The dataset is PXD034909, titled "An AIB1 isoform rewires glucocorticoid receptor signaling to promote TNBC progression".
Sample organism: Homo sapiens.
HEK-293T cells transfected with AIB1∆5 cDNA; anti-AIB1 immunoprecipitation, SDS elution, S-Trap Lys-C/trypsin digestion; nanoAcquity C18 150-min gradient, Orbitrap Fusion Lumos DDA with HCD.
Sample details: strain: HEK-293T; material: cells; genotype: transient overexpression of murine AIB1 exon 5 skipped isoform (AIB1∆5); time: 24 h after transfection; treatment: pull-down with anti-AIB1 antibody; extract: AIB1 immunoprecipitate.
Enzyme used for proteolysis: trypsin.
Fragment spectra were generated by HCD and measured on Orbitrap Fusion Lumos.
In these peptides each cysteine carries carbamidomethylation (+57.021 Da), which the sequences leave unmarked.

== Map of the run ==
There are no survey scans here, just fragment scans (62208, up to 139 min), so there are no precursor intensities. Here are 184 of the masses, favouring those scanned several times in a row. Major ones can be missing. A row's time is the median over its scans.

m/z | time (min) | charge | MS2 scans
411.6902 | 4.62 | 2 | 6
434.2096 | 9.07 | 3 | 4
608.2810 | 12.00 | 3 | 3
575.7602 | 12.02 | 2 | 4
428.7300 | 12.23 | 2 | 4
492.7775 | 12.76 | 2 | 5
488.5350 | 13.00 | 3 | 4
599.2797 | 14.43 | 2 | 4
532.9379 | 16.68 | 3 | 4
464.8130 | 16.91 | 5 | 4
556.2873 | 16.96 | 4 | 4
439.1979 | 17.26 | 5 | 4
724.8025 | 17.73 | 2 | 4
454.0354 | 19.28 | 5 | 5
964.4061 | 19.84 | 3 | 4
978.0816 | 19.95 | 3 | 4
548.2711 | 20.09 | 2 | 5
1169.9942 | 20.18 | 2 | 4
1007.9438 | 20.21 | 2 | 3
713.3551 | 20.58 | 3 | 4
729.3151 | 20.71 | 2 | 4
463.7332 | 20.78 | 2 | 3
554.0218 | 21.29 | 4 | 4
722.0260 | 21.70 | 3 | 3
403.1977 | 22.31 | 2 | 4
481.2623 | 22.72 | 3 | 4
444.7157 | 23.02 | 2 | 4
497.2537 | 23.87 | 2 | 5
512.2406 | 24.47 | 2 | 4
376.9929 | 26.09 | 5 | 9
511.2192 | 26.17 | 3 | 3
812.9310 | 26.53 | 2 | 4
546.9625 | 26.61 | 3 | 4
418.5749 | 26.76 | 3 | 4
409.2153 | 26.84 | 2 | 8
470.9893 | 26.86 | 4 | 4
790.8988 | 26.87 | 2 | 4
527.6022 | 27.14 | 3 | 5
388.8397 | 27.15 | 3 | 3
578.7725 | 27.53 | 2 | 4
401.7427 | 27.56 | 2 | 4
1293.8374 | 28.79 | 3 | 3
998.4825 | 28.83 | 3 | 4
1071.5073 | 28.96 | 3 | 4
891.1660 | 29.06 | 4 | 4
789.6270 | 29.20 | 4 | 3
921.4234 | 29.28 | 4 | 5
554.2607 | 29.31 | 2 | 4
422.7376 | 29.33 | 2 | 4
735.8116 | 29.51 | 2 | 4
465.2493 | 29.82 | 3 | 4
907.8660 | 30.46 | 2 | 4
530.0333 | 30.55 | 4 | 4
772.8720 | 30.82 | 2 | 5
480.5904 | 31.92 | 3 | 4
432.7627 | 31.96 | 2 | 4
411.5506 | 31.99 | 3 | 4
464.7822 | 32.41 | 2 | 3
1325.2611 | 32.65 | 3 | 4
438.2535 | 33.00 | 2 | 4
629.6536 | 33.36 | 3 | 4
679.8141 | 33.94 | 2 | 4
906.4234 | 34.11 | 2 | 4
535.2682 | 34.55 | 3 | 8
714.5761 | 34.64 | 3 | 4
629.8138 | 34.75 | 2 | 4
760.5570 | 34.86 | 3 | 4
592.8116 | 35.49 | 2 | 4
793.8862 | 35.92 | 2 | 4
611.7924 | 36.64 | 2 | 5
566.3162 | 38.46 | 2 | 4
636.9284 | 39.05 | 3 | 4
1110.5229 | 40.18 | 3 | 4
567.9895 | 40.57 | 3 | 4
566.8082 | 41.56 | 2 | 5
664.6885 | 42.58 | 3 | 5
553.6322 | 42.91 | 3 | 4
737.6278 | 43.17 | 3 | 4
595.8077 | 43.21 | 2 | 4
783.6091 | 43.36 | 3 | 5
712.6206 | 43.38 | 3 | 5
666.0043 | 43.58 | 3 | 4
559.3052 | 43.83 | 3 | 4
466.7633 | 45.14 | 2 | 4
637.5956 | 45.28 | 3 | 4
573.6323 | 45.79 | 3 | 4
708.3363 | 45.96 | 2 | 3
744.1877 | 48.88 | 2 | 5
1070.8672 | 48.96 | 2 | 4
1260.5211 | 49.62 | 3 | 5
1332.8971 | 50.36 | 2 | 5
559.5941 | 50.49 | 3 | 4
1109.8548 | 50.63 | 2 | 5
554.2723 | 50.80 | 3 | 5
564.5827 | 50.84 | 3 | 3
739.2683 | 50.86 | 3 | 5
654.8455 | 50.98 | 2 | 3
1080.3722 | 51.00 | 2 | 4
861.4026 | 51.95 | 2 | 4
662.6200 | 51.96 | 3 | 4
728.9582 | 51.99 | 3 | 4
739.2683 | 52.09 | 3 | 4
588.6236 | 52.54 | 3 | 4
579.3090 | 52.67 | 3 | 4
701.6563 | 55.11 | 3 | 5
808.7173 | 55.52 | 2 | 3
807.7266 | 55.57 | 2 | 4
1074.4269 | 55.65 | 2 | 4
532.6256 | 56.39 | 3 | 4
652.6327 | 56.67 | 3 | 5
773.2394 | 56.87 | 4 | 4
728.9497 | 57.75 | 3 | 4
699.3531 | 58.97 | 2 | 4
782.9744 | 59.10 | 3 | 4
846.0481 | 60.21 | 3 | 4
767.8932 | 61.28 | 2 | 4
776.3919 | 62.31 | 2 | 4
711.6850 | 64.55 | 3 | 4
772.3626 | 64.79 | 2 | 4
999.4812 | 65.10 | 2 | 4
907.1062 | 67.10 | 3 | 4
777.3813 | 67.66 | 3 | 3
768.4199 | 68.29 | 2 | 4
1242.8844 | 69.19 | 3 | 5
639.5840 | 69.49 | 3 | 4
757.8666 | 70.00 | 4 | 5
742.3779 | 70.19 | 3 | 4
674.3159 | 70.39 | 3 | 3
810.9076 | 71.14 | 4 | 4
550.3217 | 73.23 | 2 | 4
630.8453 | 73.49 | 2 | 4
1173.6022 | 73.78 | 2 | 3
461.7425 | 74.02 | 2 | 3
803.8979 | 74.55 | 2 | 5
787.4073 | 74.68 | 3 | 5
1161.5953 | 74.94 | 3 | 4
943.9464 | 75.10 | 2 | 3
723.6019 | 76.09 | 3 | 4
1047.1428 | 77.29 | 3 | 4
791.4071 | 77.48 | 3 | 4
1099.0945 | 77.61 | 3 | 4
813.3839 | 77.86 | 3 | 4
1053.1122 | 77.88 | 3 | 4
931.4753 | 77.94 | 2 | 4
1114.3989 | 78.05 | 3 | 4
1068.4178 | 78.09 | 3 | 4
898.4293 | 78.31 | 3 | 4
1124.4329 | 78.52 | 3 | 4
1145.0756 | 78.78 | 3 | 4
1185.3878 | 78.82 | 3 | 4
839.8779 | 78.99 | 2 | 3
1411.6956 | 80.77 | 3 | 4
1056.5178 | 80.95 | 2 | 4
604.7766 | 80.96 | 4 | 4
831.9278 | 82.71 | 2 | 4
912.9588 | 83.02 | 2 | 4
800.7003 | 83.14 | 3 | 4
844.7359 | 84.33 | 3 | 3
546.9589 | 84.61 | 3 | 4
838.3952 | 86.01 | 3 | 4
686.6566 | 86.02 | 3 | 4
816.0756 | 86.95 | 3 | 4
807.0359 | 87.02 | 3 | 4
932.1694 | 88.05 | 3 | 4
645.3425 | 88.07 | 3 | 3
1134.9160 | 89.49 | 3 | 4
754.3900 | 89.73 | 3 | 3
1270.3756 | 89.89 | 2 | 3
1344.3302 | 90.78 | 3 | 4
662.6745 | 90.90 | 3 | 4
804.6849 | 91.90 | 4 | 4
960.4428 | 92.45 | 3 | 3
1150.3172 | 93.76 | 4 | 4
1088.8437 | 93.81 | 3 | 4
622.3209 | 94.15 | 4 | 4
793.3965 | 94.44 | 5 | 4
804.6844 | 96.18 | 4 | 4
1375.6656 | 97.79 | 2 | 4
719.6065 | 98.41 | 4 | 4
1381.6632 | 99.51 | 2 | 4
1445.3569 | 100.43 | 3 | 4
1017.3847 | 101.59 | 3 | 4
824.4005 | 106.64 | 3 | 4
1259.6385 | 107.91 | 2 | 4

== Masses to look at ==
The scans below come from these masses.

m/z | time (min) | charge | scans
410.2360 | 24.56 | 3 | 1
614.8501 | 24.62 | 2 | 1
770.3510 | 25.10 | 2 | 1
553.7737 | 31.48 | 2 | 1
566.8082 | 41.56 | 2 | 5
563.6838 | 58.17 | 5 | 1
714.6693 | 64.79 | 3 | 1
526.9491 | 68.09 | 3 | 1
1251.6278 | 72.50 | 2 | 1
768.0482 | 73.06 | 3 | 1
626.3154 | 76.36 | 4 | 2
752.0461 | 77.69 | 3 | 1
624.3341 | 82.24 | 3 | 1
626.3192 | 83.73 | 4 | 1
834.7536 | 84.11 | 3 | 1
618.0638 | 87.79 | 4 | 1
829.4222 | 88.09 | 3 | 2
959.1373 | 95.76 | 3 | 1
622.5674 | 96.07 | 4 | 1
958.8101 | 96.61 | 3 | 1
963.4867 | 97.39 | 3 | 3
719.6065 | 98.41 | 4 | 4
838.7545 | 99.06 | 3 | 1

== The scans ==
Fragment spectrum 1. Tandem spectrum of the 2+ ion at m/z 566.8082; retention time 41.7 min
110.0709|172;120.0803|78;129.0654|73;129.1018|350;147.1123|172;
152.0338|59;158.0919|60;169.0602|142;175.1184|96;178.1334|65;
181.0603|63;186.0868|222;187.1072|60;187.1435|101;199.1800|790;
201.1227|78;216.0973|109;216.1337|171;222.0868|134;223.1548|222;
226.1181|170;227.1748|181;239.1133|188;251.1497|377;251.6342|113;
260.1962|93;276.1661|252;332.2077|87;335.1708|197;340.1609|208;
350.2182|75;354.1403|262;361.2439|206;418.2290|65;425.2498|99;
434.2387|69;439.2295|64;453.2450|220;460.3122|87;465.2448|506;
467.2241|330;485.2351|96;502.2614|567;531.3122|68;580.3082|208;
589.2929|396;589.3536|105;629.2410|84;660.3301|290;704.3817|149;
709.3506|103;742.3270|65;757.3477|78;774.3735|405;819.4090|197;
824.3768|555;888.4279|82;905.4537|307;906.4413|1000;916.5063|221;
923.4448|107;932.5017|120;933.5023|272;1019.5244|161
Assigned peaks:
129.1018,y1-H2O
147.1123,y1
199.1800,a2
227.1748,b2
260.1962,y2
361.2439,y3
460.3122,y4
589.3536,y5
704.3817,y6
819.4090,y7
888.4279,y8-H2O
906.4413,y8
1019.5244,y9
Interpretation: LLSN(+0.98)DEVTIK
How sure: confident, 99%

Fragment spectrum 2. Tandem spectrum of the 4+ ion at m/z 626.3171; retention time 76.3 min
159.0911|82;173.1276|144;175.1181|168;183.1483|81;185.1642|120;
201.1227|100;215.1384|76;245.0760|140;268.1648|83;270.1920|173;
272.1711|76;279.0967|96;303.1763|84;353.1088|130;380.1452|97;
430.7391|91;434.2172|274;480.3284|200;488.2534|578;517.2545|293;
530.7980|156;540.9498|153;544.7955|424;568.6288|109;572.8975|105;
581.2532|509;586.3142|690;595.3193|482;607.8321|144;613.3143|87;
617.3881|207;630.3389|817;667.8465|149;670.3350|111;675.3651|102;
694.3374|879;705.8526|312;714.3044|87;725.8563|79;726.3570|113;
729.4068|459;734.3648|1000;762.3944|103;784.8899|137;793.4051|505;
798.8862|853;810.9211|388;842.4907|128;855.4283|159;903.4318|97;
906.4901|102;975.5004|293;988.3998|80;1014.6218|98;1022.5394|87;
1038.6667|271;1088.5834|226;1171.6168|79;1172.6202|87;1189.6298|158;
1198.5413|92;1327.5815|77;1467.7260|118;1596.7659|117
Assigned peaks:
175.1181,y1
215.1384,internal-IT
245.0760,internal-ED
270.1920,b2
279.0967,internal-YD
303.1763,y2
380.1452,internal-TYD
430.7391,b7(2+)
434.2172,y3
480.3284,b4
488.2534,b8(2+)
517.2545,y4-CH4SO
544.7955,b9(2+)
581.2532,y4
586.3142,b10-H2O(2+)
595.3193,b10(2+)
617.3881,b5
630.3389,y5-CH4SO
667.8465,b11-H2O(2+)
694.3374,y5
725.8563,b12-NH3(2+)
726.3570,b12-NH3(2+) isotope
729.4068,y6-CH4SO
734.3648,b12(2+)
793.4051,y6
798.8862,b13(2+)
842.4907,y7-CH4SO
855.4283,b14(2+)
906.4901,y7
975.5004,b8
1088.5834,b9
1171.6168,b10-H2O
1172.6202,b10-H2O isotope
1189.6298,b10
1467.7260,b12
1596.7659,b13
Interpretation: RIPIHNEDITYDELVLM(+15.99)MQR
How sure: probable, 95%
Competing matches: RIPIHNEDITYDELVLMM(+15.99)QR - unlikely, 5%
Positional isomers that this scan does not fully resolve.

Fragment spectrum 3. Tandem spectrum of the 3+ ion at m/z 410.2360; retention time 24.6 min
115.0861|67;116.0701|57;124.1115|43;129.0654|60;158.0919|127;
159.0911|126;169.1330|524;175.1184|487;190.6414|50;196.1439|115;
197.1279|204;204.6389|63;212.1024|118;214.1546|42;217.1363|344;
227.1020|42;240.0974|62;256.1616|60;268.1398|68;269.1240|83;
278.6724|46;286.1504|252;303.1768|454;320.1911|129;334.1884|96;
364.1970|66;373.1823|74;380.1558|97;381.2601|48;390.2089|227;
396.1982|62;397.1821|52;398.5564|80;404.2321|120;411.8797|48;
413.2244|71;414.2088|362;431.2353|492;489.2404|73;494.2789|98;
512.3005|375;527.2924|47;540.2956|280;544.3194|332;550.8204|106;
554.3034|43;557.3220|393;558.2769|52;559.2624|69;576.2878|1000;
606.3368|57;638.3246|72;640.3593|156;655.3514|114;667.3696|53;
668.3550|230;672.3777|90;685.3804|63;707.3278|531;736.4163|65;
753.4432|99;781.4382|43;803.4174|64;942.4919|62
Assigned peaks:
158.0919,y1-NH3
175.1184,y1
204.6389,b3-H2O(2+)
214.1546,a2
286.1504,y2-NH3
303.1768,y2
334.1884,b5-H2O(2+)
404.2321,prec-H2O(3+)
413.2244,y3-H2O
414.2088,y3-NH3
431.2353,y3
494.2789,y7(2+)
527.2924,y4-NH3
540.2956,b4-NH3
544.3194,y4
550.8204,y8(2+)
557.3220,b4
655.3514,y5-NH3
667.3696,b5-H2O
668.3550,b5-NH3
672.3777,y5
685.3804,b5
781.4382,b6-NH3
803.4174,y6
Interpretation: QLR(+28.03)MQLQQR
How sure: probable, 90%

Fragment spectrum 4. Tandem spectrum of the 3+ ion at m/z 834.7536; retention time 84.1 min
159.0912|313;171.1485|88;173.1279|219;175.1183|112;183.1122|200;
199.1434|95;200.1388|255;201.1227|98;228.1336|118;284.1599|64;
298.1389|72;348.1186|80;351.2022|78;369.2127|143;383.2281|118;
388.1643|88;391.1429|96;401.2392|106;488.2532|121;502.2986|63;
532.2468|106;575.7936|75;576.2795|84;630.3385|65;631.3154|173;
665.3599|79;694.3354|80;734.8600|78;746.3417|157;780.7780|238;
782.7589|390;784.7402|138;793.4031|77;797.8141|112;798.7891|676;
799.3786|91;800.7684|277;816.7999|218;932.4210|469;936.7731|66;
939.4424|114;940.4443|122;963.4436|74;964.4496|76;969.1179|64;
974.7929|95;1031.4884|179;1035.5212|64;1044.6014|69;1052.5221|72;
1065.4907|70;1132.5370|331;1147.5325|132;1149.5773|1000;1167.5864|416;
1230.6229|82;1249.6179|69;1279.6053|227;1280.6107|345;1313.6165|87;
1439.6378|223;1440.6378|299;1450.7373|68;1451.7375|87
Assigned peaks:
175.1183,y1
488.2532,b8(2+)
630.3385,y5-CH4SO
694.3354,y5
793.4031,y6
1035.5212,y8
1132.5370,y9-H2O
1249.6179,y10-CH4SO
1313.6165,y10
Interpretation: RIPIHNEDITYDELVLM(+15.99)MQR
How sure: possible, 45%
Competing matches: RIPIHNEDITYDELVLMM(+15.99)QR - possible, 45%
Positional isomers that this scan does not fully resolve.

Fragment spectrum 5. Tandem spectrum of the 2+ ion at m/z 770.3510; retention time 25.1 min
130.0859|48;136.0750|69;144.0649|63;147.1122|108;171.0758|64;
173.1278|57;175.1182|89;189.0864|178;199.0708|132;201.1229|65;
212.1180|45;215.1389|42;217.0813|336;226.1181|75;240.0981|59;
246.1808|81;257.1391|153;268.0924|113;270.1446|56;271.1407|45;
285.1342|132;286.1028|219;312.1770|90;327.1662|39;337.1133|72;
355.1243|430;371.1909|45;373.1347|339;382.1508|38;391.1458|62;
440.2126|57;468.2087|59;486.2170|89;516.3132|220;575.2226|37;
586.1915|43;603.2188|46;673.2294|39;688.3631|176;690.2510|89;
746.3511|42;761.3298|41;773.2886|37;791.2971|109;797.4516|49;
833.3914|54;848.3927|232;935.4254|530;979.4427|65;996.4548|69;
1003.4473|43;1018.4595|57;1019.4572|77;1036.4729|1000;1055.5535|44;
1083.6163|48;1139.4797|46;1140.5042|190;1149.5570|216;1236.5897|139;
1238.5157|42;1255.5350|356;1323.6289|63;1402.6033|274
Assigned peaks:
130.0859,y1-NH3
147.1122,y1
173.1278,internal-SI-CO
189.0864,a2
199.0708,b2-H2O
201.1229,internal-SI
215.1389,internal-IT
217.0813,b2
246.1808,y2
271.1407,internal-GNV
286.1028,b3-H2O
373.1347,b4-H2O
391.1458,b4
486.2170,b5-H2O
516.3132,y5
688.3631,y7
848.3927,y8
935.4254,y9
1018.4595,y10-H2O
1036.4729,y10
1149.5570,y11
1236.5897,y12
1323.6289,y13
Interpretation: DTSSITSCGDGNVVK
How sure: confident, 99%

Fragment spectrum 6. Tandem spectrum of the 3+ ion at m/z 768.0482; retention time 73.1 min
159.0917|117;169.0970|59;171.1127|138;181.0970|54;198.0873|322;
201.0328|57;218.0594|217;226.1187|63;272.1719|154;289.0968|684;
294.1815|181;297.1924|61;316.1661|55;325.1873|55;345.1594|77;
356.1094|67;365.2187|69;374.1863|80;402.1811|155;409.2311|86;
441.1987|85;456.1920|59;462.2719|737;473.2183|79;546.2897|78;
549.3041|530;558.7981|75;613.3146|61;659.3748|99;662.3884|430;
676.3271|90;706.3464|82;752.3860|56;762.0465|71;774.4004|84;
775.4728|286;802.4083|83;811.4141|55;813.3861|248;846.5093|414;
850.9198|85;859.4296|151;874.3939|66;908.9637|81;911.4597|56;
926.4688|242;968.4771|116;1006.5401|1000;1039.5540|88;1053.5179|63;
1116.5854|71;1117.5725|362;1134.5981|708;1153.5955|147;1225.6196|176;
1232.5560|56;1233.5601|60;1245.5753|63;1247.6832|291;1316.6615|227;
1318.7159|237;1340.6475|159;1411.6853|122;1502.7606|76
Assigned peaks:
356.1094,b3-NH3
676.3271,y5
762.0465,prec-H2O(3+)
802.4083,y13(2+)
813.3861,y6
850.9198,y14-NH3(2+)
859.4296,y14(2+)
908.9637,y15(2+)
926.4688,y7
968.4771,b9-H2O
1039.5540,y8
1153.5955,y9
1245.5753,b11-H2O
1316.6615,y10
1502.7606,y12
Interpretation: QEDLVNTSVYNILHEEDRK
How sure: confident, 99%
Likely co-fragmented peptide: GCALQCAILSPAFK, charge 2, m/z 768.39; its peaks: b2 218.0594, b3 289.0968, y2 294.1815, y3 365.2187, b4 402.1811, y4 462.2719, y5 549.3041, y6 662.3884, y7 775.4728, y8 846.5093, b8 874.3939, y9 1006.5401, y10 1134.5981, y11 1247.6832, y12 1318.7159

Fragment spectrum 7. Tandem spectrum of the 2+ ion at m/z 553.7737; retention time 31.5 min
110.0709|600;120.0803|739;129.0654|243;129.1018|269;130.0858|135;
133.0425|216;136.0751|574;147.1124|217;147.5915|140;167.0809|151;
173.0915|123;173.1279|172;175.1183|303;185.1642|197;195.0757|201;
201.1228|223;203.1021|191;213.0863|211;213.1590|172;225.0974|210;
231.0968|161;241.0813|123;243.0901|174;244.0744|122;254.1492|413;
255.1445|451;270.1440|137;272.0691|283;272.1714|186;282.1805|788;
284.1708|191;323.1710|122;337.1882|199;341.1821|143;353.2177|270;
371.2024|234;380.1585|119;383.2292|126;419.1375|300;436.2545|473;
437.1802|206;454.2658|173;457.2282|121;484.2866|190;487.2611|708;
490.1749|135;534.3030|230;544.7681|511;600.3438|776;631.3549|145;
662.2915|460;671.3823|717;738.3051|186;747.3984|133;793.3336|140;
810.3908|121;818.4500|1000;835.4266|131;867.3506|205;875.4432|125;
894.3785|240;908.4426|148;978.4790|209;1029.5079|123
Assigned peaks:
120.0803,imm(F)
133.0425,imm(C(cam))
175.1183,y1
255.1445,y2-NH3
272.0691,b2-NH3
272.1714,y2
419.1375,b3-NH3
487.2611,y4
490.1749,b4-NH3
544.7681,prec-H2O(2+)
600.3438,y5
671.3823,y6
818.4500,y7
978.4790,y8
Interpretation: QCFALSQPR
How sure: confident, 99%

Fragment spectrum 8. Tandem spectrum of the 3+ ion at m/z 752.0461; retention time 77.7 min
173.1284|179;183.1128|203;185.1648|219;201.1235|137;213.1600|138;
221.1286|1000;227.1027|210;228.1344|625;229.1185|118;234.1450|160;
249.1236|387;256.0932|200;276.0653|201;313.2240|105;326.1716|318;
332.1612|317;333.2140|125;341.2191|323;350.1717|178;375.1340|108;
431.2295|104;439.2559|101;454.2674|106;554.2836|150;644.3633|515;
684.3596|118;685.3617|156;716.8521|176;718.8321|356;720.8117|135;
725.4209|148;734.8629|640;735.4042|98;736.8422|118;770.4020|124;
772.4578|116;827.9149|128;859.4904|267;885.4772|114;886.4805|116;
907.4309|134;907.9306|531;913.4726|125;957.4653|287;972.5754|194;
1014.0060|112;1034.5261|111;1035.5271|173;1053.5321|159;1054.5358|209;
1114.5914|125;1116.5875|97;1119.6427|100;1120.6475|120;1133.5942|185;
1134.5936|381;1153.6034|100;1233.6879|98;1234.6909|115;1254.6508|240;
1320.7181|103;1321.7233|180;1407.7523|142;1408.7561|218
Assigned peaks:
228.1344,b3
234.1450,y2
313.2240,a4
333.2140,y3
341.2191,b4
375.1340,internal-VCD
644.3633,y6
772.4578,y7
859.4904,y8
907.4309,y16(2+)
907.9306,y16(2+) isotope
972.5754,y9
1054.5358,y19-NH3(2+)
1119.6427,y10
1120.6475,y10 isotope
1233.6879,y11
1234.6909,y11 isotope
1320.7181,y12
1321.7233,y12 isotope
1407.7523,y13
1408.7561,y13 isotope
Interpretation: GAVLVCDMSSNFLSKPVDVSK with an M+1 precursor
How sure: likely, 70%

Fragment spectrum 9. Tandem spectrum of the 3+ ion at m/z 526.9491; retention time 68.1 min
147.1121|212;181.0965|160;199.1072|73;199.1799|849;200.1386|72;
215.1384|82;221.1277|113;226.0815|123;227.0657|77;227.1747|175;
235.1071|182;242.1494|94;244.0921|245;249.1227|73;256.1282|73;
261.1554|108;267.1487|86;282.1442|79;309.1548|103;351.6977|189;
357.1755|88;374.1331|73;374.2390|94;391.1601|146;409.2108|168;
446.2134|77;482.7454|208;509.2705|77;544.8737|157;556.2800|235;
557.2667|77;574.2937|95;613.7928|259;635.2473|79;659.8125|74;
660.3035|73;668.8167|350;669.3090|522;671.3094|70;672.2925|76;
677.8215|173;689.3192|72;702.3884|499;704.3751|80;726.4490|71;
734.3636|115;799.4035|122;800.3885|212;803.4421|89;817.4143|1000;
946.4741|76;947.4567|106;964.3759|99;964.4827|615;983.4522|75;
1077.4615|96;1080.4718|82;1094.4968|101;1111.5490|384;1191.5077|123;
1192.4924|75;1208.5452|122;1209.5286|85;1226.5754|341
Assigned peaks: none
Interpretation: no peptide assigned

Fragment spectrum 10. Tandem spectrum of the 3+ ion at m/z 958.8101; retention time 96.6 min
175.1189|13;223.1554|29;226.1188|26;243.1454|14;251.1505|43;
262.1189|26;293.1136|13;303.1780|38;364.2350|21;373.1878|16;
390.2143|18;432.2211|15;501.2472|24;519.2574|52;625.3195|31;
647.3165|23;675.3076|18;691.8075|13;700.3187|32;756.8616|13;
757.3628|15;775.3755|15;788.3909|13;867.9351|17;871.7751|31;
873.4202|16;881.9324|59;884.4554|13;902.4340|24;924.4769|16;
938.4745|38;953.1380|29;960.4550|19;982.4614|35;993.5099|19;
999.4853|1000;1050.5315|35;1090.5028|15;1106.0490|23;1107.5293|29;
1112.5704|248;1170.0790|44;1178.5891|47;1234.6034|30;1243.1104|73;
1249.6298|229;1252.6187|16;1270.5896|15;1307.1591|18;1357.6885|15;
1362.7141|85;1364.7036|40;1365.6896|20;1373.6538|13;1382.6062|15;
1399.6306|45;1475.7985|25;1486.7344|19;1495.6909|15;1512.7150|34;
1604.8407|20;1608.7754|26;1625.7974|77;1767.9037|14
Assigned peaks:
175.1189,y1
223.1554,internal-LH-CO
243.1454,internal-NK
251.1505,internal-LH
262.1189,b2
293.1136,internal-YE
303.1780,y2
364.2350,internal-ILH
373.1878,b3-NH3
390.2143,b3
432.2211,y3
501.2472,b4-H2O
519.2574,b4
625.3195,y10(2+)
647.3165,b5
675.3076,y5
691.8075,b11-NH3(2+)
700.3187,b11(2+)
756.8616,b12(2+)
757.3628,b6-H2O
775.3755,b6
788.3909,y6
871.7751,y21(3+)
873.4202,b14-NH3(2+)
881.9324,b14(2+)
884.4554,y14(2+)
902.4340,y7
938.4745,b15(2+)
953.1380,prec-NH3(3+)
960.4550,b8
982.4614,y8-NH3
993.5099,y16(2+)
999.4853,y8
1050.5315,y17(2+)
1090.5028,b9-NH3
1106.0490,y18-NH3(2+)
1107.5293,b9
1112.5704,y9
1170.0790,y19-NH3(2+)
1178.5891,y19(2+)
1234.6034,y20-NH3(2+)
1243.1104,y20(2+)
1249.6298,y10
1270.5896,b10
1307.1591,y21(2+)
1362.7141,y11
1382.6062,b11-NH3
1399.6306,b11
1475.7985,y12
1495.6909,b12-NH3
1512.7150,b12
1604.8407,y13
1608.7754,b13-NH3
1625.7974,b13
1767.9037,y14
Interpretation: FNKEQQNAFYEILHLPNLNEEQR
How sure: confident, 99%

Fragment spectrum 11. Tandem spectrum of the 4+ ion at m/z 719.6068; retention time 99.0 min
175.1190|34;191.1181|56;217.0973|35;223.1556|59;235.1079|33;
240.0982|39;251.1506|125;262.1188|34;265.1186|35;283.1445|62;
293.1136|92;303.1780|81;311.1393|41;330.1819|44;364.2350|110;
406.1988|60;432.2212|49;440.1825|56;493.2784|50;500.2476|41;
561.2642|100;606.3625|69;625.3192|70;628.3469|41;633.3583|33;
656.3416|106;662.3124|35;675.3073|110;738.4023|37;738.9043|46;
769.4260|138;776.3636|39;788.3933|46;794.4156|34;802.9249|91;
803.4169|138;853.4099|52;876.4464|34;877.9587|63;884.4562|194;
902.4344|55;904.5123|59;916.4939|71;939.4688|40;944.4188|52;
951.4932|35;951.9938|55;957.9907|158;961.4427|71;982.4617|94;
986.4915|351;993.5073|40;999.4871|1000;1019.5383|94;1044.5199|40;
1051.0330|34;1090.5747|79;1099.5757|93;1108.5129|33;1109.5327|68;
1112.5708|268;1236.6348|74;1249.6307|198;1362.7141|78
Assigned peaks:
175.1190,y1
223.1556,internal-LH-CO
251.1506,internal-LH
262.1188,b2
265.1186,internal-YE-CO
283.1445,internal-FY-CO
293.1136,internal-YE
303.1780,y2
311.1393,internal-FY
364.2350,internal-ILH
406.1988,internal-YEI
432.2212,y3
440.1825,internal-FYE
493.2784,internal-EILH
500.2476,y8(2+)
561.2642,y4
625.3192,y10(2+)
675.3073,y5
738.4023,y12(2+)
738.9043,y12(2+) isotope
776.3636,b6
788.3933,y6
794.4156,y13-NH3(2+)
802.9249,y13(2+)
884.4562,y14(2+)
902.4344,y7
944.4188,b8-NH3
957.9907,y15(2+)
961.4427,b8
982.4617,y8-NH3
993.5073,y16(2+)
999.4871,y8
1044.5199,b17(2+)
1108.5129,b9
1112.5708,y9
1249.6307,y10
1362.7141,y11
Interpretation: FNKEQQ(+0.98)NAFYEILHLPNLNEEQR
How sure: unlikely, 30%
Competing matches: FNKEQ(+0.98)QNAFYEILHLPNLNEEQR - unlikely, 30%; FNKEQQN(+0.98)AFYEILHLPNLNEEQR - unlikely, 25%; FN(+0.98)KEQQNAFYEILHLPNLNEEQR - unlikely, 15%
Positional isomers that this scan does not fully resolve.

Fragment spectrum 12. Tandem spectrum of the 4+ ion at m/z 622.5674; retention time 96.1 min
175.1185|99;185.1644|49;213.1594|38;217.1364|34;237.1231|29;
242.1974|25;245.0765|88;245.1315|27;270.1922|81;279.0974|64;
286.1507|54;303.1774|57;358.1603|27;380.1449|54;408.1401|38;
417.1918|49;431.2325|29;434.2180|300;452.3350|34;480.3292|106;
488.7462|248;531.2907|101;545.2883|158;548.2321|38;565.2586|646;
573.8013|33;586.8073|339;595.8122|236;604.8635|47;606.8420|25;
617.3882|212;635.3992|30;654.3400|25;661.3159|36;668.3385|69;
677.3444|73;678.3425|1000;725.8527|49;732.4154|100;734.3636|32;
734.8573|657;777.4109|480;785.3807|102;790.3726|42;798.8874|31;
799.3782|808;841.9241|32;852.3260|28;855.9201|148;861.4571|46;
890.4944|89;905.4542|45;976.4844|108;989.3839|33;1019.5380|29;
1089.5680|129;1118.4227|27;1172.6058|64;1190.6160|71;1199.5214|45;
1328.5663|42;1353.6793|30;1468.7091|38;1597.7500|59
Against scan 2, the neutral mass is about 15.00 Da lighter. The peaks in common include that scan's b2, b4, b5, y1, y2 and y3.
Assigned peaks:
175.1185,y1
185.1644,internal-LV-CO
213.1594,internal-LV
217.1364,internal-LM-CO
242.1974,a2
245.0765,internal-N(+0.98)E
245.1315,internal-LM
270.1922,b2
279.0974,internal-YD
286.1507,y2-NH3
303.1774,y2
358.1603,internal-EDI
380.1449,internal-TYD
408.1401,internal-YDE
417.1918,y3-NH3
431.2325,b7(2+)
434.2180,y3
452.3350,a4
480.3292,b4
488.7462,b8(2+)
545.2883,b9(2+)
548.2321,y4-NH3
565.2586,y4
586.8073,b10-H2O(2+)
595.8122,b10(2+)
617.3882,b5
661.3159,y5-NH3
668.3385,b11-H2O(2+)
677.3444,b11(2+)
678.3425,y5
725.8527,b12-H2O(2+)
732.4154,b6
734.8573,b12(2+)
777.4109,y6
790.3726,b13-H2O(2+)
799.3782,b13(2+)
855.9201,b14(2+)
861.4571,b7
890.4944,y7
905.4542,b15(2+)
976.4844,b8
1019.5380,y8
1089.5680,b9
1172.6058,b10-H2O
1190.6160,b10
1353.6793,b11
1468.7091,b12
1597.7500,b13
Interpretation: RIPIHN(+0.98)EDITYDELVLMMQR
How sure: confident, 99%

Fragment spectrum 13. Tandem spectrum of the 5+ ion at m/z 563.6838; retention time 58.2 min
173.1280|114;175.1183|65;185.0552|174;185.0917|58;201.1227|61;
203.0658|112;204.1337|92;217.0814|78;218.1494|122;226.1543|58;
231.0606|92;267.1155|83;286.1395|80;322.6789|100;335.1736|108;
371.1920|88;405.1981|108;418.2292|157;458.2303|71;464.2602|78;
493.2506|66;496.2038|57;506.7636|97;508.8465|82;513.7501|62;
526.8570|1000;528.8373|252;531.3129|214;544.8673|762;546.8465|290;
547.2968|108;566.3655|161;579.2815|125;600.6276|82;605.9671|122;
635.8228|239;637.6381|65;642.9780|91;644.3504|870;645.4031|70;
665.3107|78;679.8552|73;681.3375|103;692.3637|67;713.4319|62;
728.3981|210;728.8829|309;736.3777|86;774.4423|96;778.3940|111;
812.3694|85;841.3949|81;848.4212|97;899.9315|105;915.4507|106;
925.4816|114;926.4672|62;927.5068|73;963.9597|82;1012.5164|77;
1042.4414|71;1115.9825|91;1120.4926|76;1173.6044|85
Assigned peaks:
175.1183,y1
217.0814,a2
322.6789,y5(2+)
547.2968,y4
642.9780,b16(3+)
644.3504,y5
899.9315,b15(2+)
963.9597,b16(2+)
Interpretation: DEVDRKPEYPKPDTQQMIPFQPR
How sure: probable, 90%

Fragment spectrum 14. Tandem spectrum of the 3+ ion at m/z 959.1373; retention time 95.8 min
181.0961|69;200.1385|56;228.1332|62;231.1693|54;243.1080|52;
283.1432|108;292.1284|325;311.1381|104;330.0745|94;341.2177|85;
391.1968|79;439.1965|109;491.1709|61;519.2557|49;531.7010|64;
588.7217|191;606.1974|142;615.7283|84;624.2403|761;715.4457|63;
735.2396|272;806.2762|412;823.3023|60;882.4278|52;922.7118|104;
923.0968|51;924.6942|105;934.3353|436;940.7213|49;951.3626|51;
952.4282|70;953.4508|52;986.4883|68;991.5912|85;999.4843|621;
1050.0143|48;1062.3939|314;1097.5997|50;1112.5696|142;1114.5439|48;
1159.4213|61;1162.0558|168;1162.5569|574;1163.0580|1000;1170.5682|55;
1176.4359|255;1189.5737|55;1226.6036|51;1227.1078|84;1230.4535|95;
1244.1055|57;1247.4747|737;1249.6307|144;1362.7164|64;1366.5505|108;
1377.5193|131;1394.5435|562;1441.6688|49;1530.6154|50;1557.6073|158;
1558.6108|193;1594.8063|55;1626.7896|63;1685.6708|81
Assigned peaks:
391.1968,b3
882.4278,b14(2+)
953.4508,prec-NH3(3+)
999.4843,y8
1112.5696,y9
1114.5439,y18(2+)
1249.6307,y10
1362.7164,y11
1626.7896,b13
Interpretation: FN(+0.98)KEQQNAFYEILHLPNLNEEQR
How sure: possible, 45%
Competing matches: FNKEQQN(+0.98)AFYEILHLPNLNEEQR - unlikely, 25%; FNKEQ(+0.98)QNAFYEILHLPNLNEEQR - unlikely, 10%; FNKEQQ(+0.98)NAFYEILHLPNLNEEQR - unlikely, 5%
Positional isomers that this scan does not fully resolve.

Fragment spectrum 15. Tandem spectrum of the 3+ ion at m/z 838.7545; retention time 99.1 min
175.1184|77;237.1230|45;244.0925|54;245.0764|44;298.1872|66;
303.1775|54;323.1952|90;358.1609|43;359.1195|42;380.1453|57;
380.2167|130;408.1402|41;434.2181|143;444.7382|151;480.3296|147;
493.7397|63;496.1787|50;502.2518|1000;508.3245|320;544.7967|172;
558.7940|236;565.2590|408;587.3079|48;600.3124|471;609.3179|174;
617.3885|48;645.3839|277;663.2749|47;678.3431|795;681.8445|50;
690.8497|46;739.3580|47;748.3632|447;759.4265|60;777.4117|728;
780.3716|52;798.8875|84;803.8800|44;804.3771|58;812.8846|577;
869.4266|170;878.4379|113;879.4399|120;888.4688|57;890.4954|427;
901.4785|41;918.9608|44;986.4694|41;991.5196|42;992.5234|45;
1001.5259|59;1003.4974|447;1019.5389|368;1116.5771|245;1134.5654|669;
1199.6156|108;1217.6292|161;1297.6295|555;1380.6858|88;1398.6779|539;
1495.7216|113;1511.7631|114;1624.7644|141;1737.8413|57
Compared with scan 2, the neutral mass is about 12.00 Da heavier. Shared peaks include scan 2's y1, y2 and y3.
Assigned peaks:
175.1184,y1
244.0925,internal-NE
245.0764,internal-ED
298.1872,b2
303.1775,y2
323.1952,b5(2+)
358.1609,internal-EDI
359.1195,internal-NED
380.1453,internal-TYD
380.2167,b6(2+)
408.1402,internal-YDE
434.2181,y3
444.7382,b7(2+)
480.3296,a4
493.7397,b8-NH3(2+)
496.1787,internal-HNED
502.2518,b8(2+)
508.3245,b4
558.7940,b9(2+)
565.2590,y4
600.3124,b10-H2O(2+)
609.3179,b10(2+)
617.3885,a5
645.3839,b5
678.3431,y5
681.8445,b11-H2O(2+)
690.8497,b11(2+)
739.3580,b12-H2O(2+)
748.3632,b12(2+)
759.4265,b6
777.4117,y6
803.8800,b13-H2O(2+)
804.3771,b13-NH3(2+)
812.8846,b13(2+)
869.4266,b14(2+)
888.4688,b7
890.4954,y7
918.9608,b15(2+)
986.4694,b8-NH3
1001.5259,y8-H2O
1003.4974,b8
1019.5389,y8
1116.5771,b9
1134.5654,y9
1199.6156,b10-H2O
1217.6292,b10
1297.6295,y10
1380.6858,b11
1398.6779,y11
1495.7216,b12
1511.7631,y12
1624.7644,b13
1737.8413,b14
Interpretation: (+27.99)-RIPIHNEDITYDELVLMMQR
How sure: probable, 85%

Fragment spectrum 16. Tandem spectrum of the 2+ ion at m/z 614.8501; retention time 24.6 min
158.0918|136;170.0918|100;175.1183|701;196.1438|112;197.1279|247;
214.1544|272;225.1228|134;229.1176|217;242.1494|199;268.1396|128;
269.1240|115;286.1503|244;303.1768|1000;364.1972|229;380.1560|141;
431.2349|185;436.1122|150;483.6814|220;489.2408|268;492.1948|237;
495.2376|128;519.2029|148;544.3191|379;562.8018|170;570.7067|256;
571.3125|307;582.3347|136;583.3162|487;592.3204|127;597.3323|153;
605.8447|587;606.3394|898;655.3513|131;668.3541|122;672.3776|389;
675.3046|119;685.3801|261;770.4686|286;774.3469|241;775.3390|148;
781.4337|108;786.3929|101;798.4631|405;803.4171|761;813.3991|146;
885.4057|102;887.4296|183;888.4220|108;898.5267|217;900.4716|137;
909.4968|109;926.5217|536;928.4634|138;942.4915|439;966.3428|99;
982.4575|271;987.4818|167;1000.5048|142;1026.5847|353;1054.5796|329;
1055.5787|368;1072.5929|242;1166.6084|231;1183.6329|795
The same neutral mass as scan 3, in a different charge state and at about the same time. The peaks in common include scan 3's b5, y1, y2, y3, y4, y5 and y6.
Assigned peaks:
158.0918,y1-NH3
175.1183,y1
214.1544,a2
225.1228,b2-NH3
242.1494,b2
286.1503,y2-NH3
303.1768,y2
431.2349,y3
544.3191,y4
605.8447,prec-H2O(2+)
606.3394,prec-NH3(2+)
655.3513,y5-NH3
668.3541,b5-NH3
672.3776,y5
685.3801,b5
770.4686,a6
781.4337,b6-NH3
786.3929,y6-NH3
798.4631,b6
803.4171,y6
898.5267,a7
909.4968,b7-NH3
926.5217,b7
1026.5847,a8
1054.5796,b8
1055.5787,b8 isotope
Interpretation: QLR(+28.03)MQLQQR
How sure: probable, 85%

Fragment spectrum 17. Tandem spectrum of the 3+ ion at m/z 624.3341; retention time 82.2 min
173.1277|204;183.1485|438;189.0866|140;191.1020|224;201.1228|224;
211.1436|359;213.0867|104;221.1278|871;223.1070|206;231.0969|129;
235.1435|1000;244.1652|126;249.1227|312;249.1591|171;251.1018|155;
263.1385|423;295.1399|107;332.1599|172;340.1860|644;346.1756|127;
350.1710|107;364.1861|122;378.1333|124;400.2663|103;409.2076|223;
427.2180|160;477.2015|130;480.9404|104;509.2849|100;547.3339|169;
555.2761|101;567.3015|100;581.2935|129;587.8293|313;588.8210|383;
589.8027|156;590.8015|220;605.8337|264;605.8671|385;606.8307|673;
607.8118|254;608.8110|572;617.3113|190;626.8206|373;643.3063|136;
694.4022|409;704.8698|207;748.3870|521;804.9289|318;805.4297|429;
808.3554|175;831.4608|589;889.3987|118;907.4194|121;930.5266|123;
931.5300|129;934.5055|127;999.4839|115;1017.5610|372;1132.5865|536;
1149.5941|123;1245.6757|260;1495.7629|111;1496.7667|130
Assigned peaks:
235.1435,a2
244.1652,y2
263.1385,b2
346.1756,internal-YIS-H2O
364.1861,internal-YIS
400.2663,y3
509.2849,y8(2+)
547.3339,y4
694.4022,y5
704.8698,y11(2+)
748.3870,y12(2+)
804.9289,y13(2+)
805.4297,y13(2+) isotope
831.4608,y6
930.5266,y7
931.5300,y7 isotope
1017.5610,y8
1132.5865,y9
1245.6757,y10
1495.7629,y12
1496.7667,y12 isotope
Interpretation: VYISYLDSVHFFRPK
How sure: confident, 99%

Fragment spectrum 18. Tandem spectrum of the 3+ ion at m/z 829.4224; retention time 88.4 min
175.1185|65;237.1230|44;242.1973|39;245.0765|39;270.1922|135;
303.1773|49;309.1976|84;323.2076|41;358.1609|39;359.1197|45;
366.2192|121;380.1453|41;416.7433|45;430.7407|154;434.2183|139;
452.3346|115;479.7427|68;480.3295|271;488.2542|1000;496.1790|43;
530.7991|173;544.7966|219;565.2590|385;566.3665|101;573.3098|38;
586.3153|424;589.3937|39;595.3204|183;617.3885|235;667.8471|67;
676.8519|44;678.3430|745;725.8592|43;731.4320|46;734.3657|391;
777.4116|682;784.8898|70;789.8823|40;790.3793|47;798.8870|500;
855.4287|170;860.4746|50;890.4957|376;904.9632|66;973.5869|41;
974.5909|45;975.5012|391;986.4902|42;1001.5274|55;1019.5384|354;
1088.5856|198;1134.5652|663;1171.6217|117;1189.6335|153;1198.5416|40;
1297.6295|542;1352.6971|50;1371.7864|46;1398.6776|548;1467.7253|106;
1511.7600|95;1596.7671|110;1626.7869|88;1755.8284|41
Compared with scan 12, the neutral mass is about 1.00 Da lighter. Recurring here: scan 12's y1, y2, y3, y4, y5, y6, y7 and y8. Shifted by that mass, divided by the ion's charge: scan 12's b6 to 731.4320, b7 to 860.4746, b7(2+) to 430.7407, b8 to 975.5012, b8(2+) to 488.2542.
Assigned peaks:
175.1185,y1
242.1973,a2
245.0765,internal-ED
270.1922,b2
303.1773,y2
309.1976,b5(2+)
358.1609,internal-EDI
359.1197,internal-NED
366.2192,b6(2+)
380.1453,internal-TYD
430.7407,b7(2+)
434.2183,y3
452.3346,a4
479.7427,b8-NH3(2+)
480.3295,b4
488.2542,b8(2+)
496.1790,internal-HNED
544.7966,b9(2+)
565.2590,y4
586.3153,b10-H2O(2+)
589.3937,a5
595.3204,b10(2+)
617.3885,b5
667.8471,b11-H2O(2+)
676.8519,b11(2+)
678.3430,y5
725.8592,b12-NH3(2+)
731.4320,b6
734.3657,b12(2+)
777.4116,y6
789.8823,b13-H2O(2+)
790.3793,b13-NH3(2+)
798.8870,b13(2+)
855.4287,b14(2+)
860.4746,b7
890.4957,y7
904.9632,b15(2+)
975.5012,b8
1001.5274,y8-H2O
1019.5384,y8
1088.5856,b9
1134.5652,y9
1171.6217,b10-H2O
1189.6335,b10
1297.6295,y10
1352.6971,b11
1398.6776,y11
1467.7253,b12
1511.7600,y12
1596.7671,b13
1626.7869,y13
1755.8284,y14
Interpretation: RIPIHNEDITYDELVLMMQR
How sure: confident, 99%

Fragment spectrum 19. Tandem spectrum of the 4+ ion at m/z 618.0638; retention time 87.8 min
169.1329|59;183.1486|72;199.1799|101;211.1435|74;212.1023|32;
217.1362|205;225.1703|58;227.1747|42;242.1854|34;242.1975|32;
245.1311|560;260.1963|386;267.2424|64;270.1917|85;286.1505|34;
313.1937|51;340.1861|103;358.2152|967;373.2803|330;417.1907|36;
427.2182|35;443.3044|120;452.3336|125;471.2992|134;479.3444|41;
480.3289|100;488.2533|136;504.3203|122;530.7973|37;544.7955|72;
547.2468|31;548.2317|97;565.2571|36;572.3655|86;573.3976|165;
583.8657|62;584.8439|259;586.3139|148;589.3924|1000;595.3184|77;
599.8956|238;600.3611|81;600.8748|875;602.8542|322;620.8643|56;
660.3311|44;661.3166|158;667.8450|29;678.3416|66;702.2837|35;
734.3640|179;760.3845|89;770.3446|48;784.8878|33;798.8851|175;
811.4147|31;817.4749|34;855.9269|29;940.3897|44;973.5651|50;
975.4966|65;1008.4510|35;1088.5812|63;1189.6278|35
Assigned peaks: none
Interpretation: unassigned

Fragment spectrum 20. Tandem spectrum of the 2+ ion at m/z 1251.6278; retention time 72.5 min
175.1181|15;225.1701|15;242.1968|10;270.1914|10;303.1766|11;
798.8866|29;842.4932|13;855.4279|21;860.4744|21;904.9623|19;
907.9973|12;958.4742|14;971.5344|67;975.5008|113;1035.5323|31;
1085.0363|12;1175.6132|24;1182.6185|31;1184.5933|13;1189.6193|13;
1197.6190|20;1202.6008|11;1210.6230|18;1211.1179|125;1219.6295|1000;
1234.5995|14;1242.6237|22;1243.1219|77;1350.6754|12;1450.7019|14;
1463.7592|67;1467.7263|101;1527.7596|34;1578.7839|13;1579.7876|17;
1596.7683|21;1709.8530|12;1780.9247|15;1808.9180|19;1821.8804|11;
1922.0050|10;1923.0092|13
Same neutral mass as scan 2, at another charge, but 4 min earlier. A modification may sit on another residue here, which would move the fragments between the two sites. The peaks in common include that scan's b8, b10, b12, b13, b13(2+), b14(2+), y1 and y2.
Assigned peaks:
175.1181,y1
242.1968,a2
270.1914,b2
303.1766,y2
798.8866,b13(2+)
842.4932,y7-CH4SO
855.4279,b14(2+)
860.4744,b7
904.9623,b15(2+)
958.4742,b8-NH3
971.5344,y8-CH4SO
975.5008,b8
1035.5323,y8
1189.6193,b10
1219.6295,prec-CH4SO(2+)
1242.6237,prec-H2O(2+)
1243.1219,prec-NH3(2+)
1350.6754,y11-CH4SO
1450.7019,b12-NH3
1463.7592,y12-CH4SO
1467.7263,b12
1527.7596,y12
1578.7839,y13-CH4SO
1579.7876,y13-CH4SO isotope
1596.7683,b13
1709.8530,b14
1780.9247,a15
1808.9180,b15
1821.8804,y15-CH4SO
1922.0050,b16
1923.0092,b16 isotope
Interpretation: RIPIHNEDITYDELVLMM(+15.99)QR
How sure: possible, 50%
Competing matches: RIPIHNEDITYDELVLM(+15.99)MQR - possible, 45%
Positional isomers that this scan does not fully resolve.

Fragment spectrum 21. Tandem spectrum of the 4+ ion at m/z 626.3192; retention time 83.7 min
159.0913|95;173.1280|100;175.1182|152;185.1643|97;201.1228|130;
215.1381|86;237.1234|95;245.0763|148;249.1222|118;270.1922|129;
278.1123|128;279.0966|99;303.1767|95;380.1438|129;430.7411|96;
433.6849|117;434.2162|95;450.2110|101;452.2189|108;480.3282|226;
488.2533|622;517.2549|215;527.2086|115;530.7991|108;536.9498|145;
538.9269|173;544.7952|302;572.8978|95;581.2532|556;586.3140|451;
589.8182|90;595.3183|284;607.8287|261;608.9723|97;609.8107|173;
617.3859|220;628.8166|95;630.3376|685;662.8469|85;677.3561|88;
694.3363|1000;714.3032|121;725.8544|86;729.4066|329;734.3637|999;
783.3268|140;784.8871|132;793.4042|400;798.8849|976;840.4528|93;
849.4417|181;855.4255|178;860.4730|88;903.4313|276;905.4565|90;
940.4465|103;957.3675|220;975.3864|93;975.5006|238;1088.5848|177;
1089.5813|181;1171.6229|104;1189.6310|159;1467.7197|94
Same precursor as scan 2, but 7 min later. A modification may sit on another residue here, which would move the fragments between the two sites. The peaks in common include scan 2's b12(2+), b13(2+), b14(2+), y1, y2, y4, y5 and y6.
Assigned peaks:
175.1182,y1
215.1381,internal-IT
245.0763,internal-ED
270.1922,b2
279.0966,internal-YD
303.1767,y2
380.1438,internal-TYD
430.7411,b7(2+)
450.2110,y3
480.3282,b4
488.2533,b8(2+)
517.2549,y4-CH4SO
544.7952,b9(2+)
581.2532,y4
586.3140,b10-H2O(2+)
595.3183,b10(2+)
617.3859,b5
630.3376,y5-CH4SO
694.3363,y5
725.8544,b12-NH3(2+)
729.4066,y6-CH4SO
734.3637,b12(2+)
793.4042,y6
798.8849,b13(2+)
855.4255,b14(2+)
860.4730,b7
975.5006,b8
1088.5848,b9
1089.5813,b9 isotope
1171.6229,b10-H2O
1189.6310,b10
1467.7197,b12
Interpretation: RIPIHNEDITYDELVLMM(+15.99)QR
How sure: likely, 65%
Competing matches: RIPIHNEDITYDELVLM(+15.99)MQR - unlikely, 35%
Positional isomers that this scan does not fully resolve.

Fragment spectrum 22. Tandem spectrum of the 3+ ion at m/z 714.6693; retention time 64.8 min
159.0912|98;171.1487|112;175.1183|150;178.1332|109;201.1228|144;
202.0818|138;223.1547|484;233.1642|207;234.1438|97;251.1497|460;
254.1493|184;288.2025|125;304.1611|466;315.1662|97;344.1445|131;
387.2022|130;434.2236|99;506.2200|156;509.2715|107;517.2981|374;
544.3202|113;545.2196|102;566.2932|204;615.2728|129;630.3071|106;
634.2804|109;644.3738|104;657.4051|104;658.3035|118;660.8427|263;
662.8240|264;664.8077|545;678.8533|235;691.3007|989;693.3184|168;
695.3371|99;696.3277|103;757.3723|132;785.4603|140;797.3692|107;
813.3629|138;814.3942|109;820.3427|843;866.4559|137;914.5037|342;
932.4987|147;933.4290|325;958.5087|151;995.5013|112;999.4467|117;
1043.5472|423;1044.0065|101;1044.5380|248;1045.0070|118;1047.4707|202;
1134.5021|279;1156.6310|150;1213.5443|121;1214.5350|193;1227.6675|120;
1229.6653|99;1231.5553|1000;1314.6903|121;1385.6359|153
Assigned peaks:
175.1183,y1
201.1228,internal-SL
202.0818,b2
254.1493,internal-VGP
304.1611,y2
315.1662,b3
344.1445,internal-LDD
506.2200,y4
509.2715,internal-PPSNL
545.2196,b5
630.3071,a6
634.2804,y5
658.3035,b6
664.8077,y12(2+)
691.3007,y6
693.3184,y13(2+)
757.3723,b7
797.3692,b8-NH3
814.3942,b8
820.3427,y7
933.4290,y8
1047.4707,y9
1134.5021,y10
1213.5443,y11-H2O
1214.5350,y11-NH3
1231.5553,y11
1385.6359,y13
Interpretation: NSLDDLVGPPSNLEGQSDER
How sure: confident, 99%

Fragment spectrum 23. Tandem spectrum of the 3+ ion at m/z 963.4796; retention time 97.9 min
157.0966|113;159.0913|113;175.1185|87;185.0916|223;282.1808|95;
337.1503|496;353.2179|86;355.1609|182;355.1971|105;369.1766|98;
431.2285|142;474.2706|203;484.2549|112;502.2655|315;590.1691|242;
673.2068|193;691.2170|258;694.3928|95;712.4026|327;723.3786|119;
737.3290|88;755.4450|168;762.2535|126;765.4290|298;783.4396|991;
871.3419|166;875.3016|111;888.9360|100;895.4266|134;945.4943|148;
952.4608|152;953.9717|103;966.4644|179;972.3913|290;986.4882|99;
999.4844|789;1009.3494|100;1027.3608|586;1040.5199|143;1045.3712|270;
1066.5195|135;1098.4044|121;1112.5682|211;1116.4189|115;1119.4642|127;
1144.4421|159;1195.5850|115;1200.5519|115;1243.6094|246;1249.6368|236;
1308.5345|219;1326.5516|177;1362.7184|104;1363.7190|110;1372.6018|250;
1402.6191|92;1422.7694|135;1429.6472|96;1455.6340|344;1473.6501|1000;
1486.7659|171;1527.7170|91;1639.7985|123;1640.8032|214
Assigned peaks:
175.1185,y1
888.9360,b14(2+)
945.4943,b15(2+)
999.4844,y8
1112.5682,y9
1249.6368,y10
1362.7184,y11
1363.7190,y11 isotope
1639.7985,b13
1640.8032,b13 isotope
Interpretation: FNK(+14.02)EQQNAFYEILHLPNLNEEQR
How sure: unlikely, 15%
Competing matches: FNKE(+14.02)QQNAFYEILHLPNLNEEQR - unlikely, 10%; FNKEQQNAFYE(+14.02)ILHLPNLNEEQR - unlikely, 10%
Positional isomers that this scan does not fully resolve.

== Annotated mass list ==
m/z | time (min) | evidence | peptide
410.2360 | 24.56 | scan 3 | QLR(+28.03)MQLQQR
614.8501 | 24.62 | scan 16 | QLR(+28.03)MQLQQR
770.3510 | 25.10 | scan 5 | DTSSITSCGDGNVVK
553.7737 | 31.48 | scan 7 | QCFALSQPR
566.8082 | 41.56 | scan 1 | LLSN(+0.98)DEVTIK
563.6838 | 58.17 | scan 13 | DEVDRKPEYPKPDTQQMIPFQPR
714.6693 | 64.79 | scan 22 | NSLDDLVGPPSNLEGQSDER
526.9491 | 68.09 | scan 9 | unknown
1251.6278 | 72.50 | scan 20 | RIPIHNEDITYDELVLMM(+15.99)QR (site uncertain)
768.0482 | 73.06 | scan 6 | QEDLVNTSVYNILHEEDRK
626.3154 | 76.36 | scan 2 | RIPIHNEDITYDELVLM(+15.99)MQR (site uncertain)
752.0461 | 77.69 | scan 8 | GAVLVCDMSSNFLSKPVDVSK with an M+1 precursor (uncertain)
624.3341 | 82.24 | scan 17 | VYISYLDSVHFFRPK
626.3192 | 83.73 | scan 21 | RIPIHNEDITYDELVLMM(+15.99)QR (site uncertain)
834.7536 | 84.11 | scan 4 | RIPIHNEDITYDELVLM(+15.99)MQR (site uncertain)
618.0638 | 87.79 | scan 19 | unknown
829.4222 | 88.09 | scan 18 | RIPIHNEDITYDELVLMMQR
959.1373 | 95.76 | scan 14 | FN(+0.98)KEQQNAFYEILHLPNLNEEQR (site uncertain)
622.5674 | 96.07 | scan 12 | RIPIHN(+0.98)EDITYDELVLMMQR
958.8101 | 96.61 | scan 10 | FNKEQQNAFYEILHLPNLNEEQR
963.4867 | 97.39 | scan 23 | FNK(+14.02)EQQNAFYEILHLPNLNEEQR (only a guess)
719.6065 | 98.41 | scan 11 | FNKEQQ(+0.98)NAFYEILHLPNLNEEQR (site uncertain)
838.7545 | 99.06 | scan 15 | (+27.99)-RIPIHNEDITYDELVLMMQR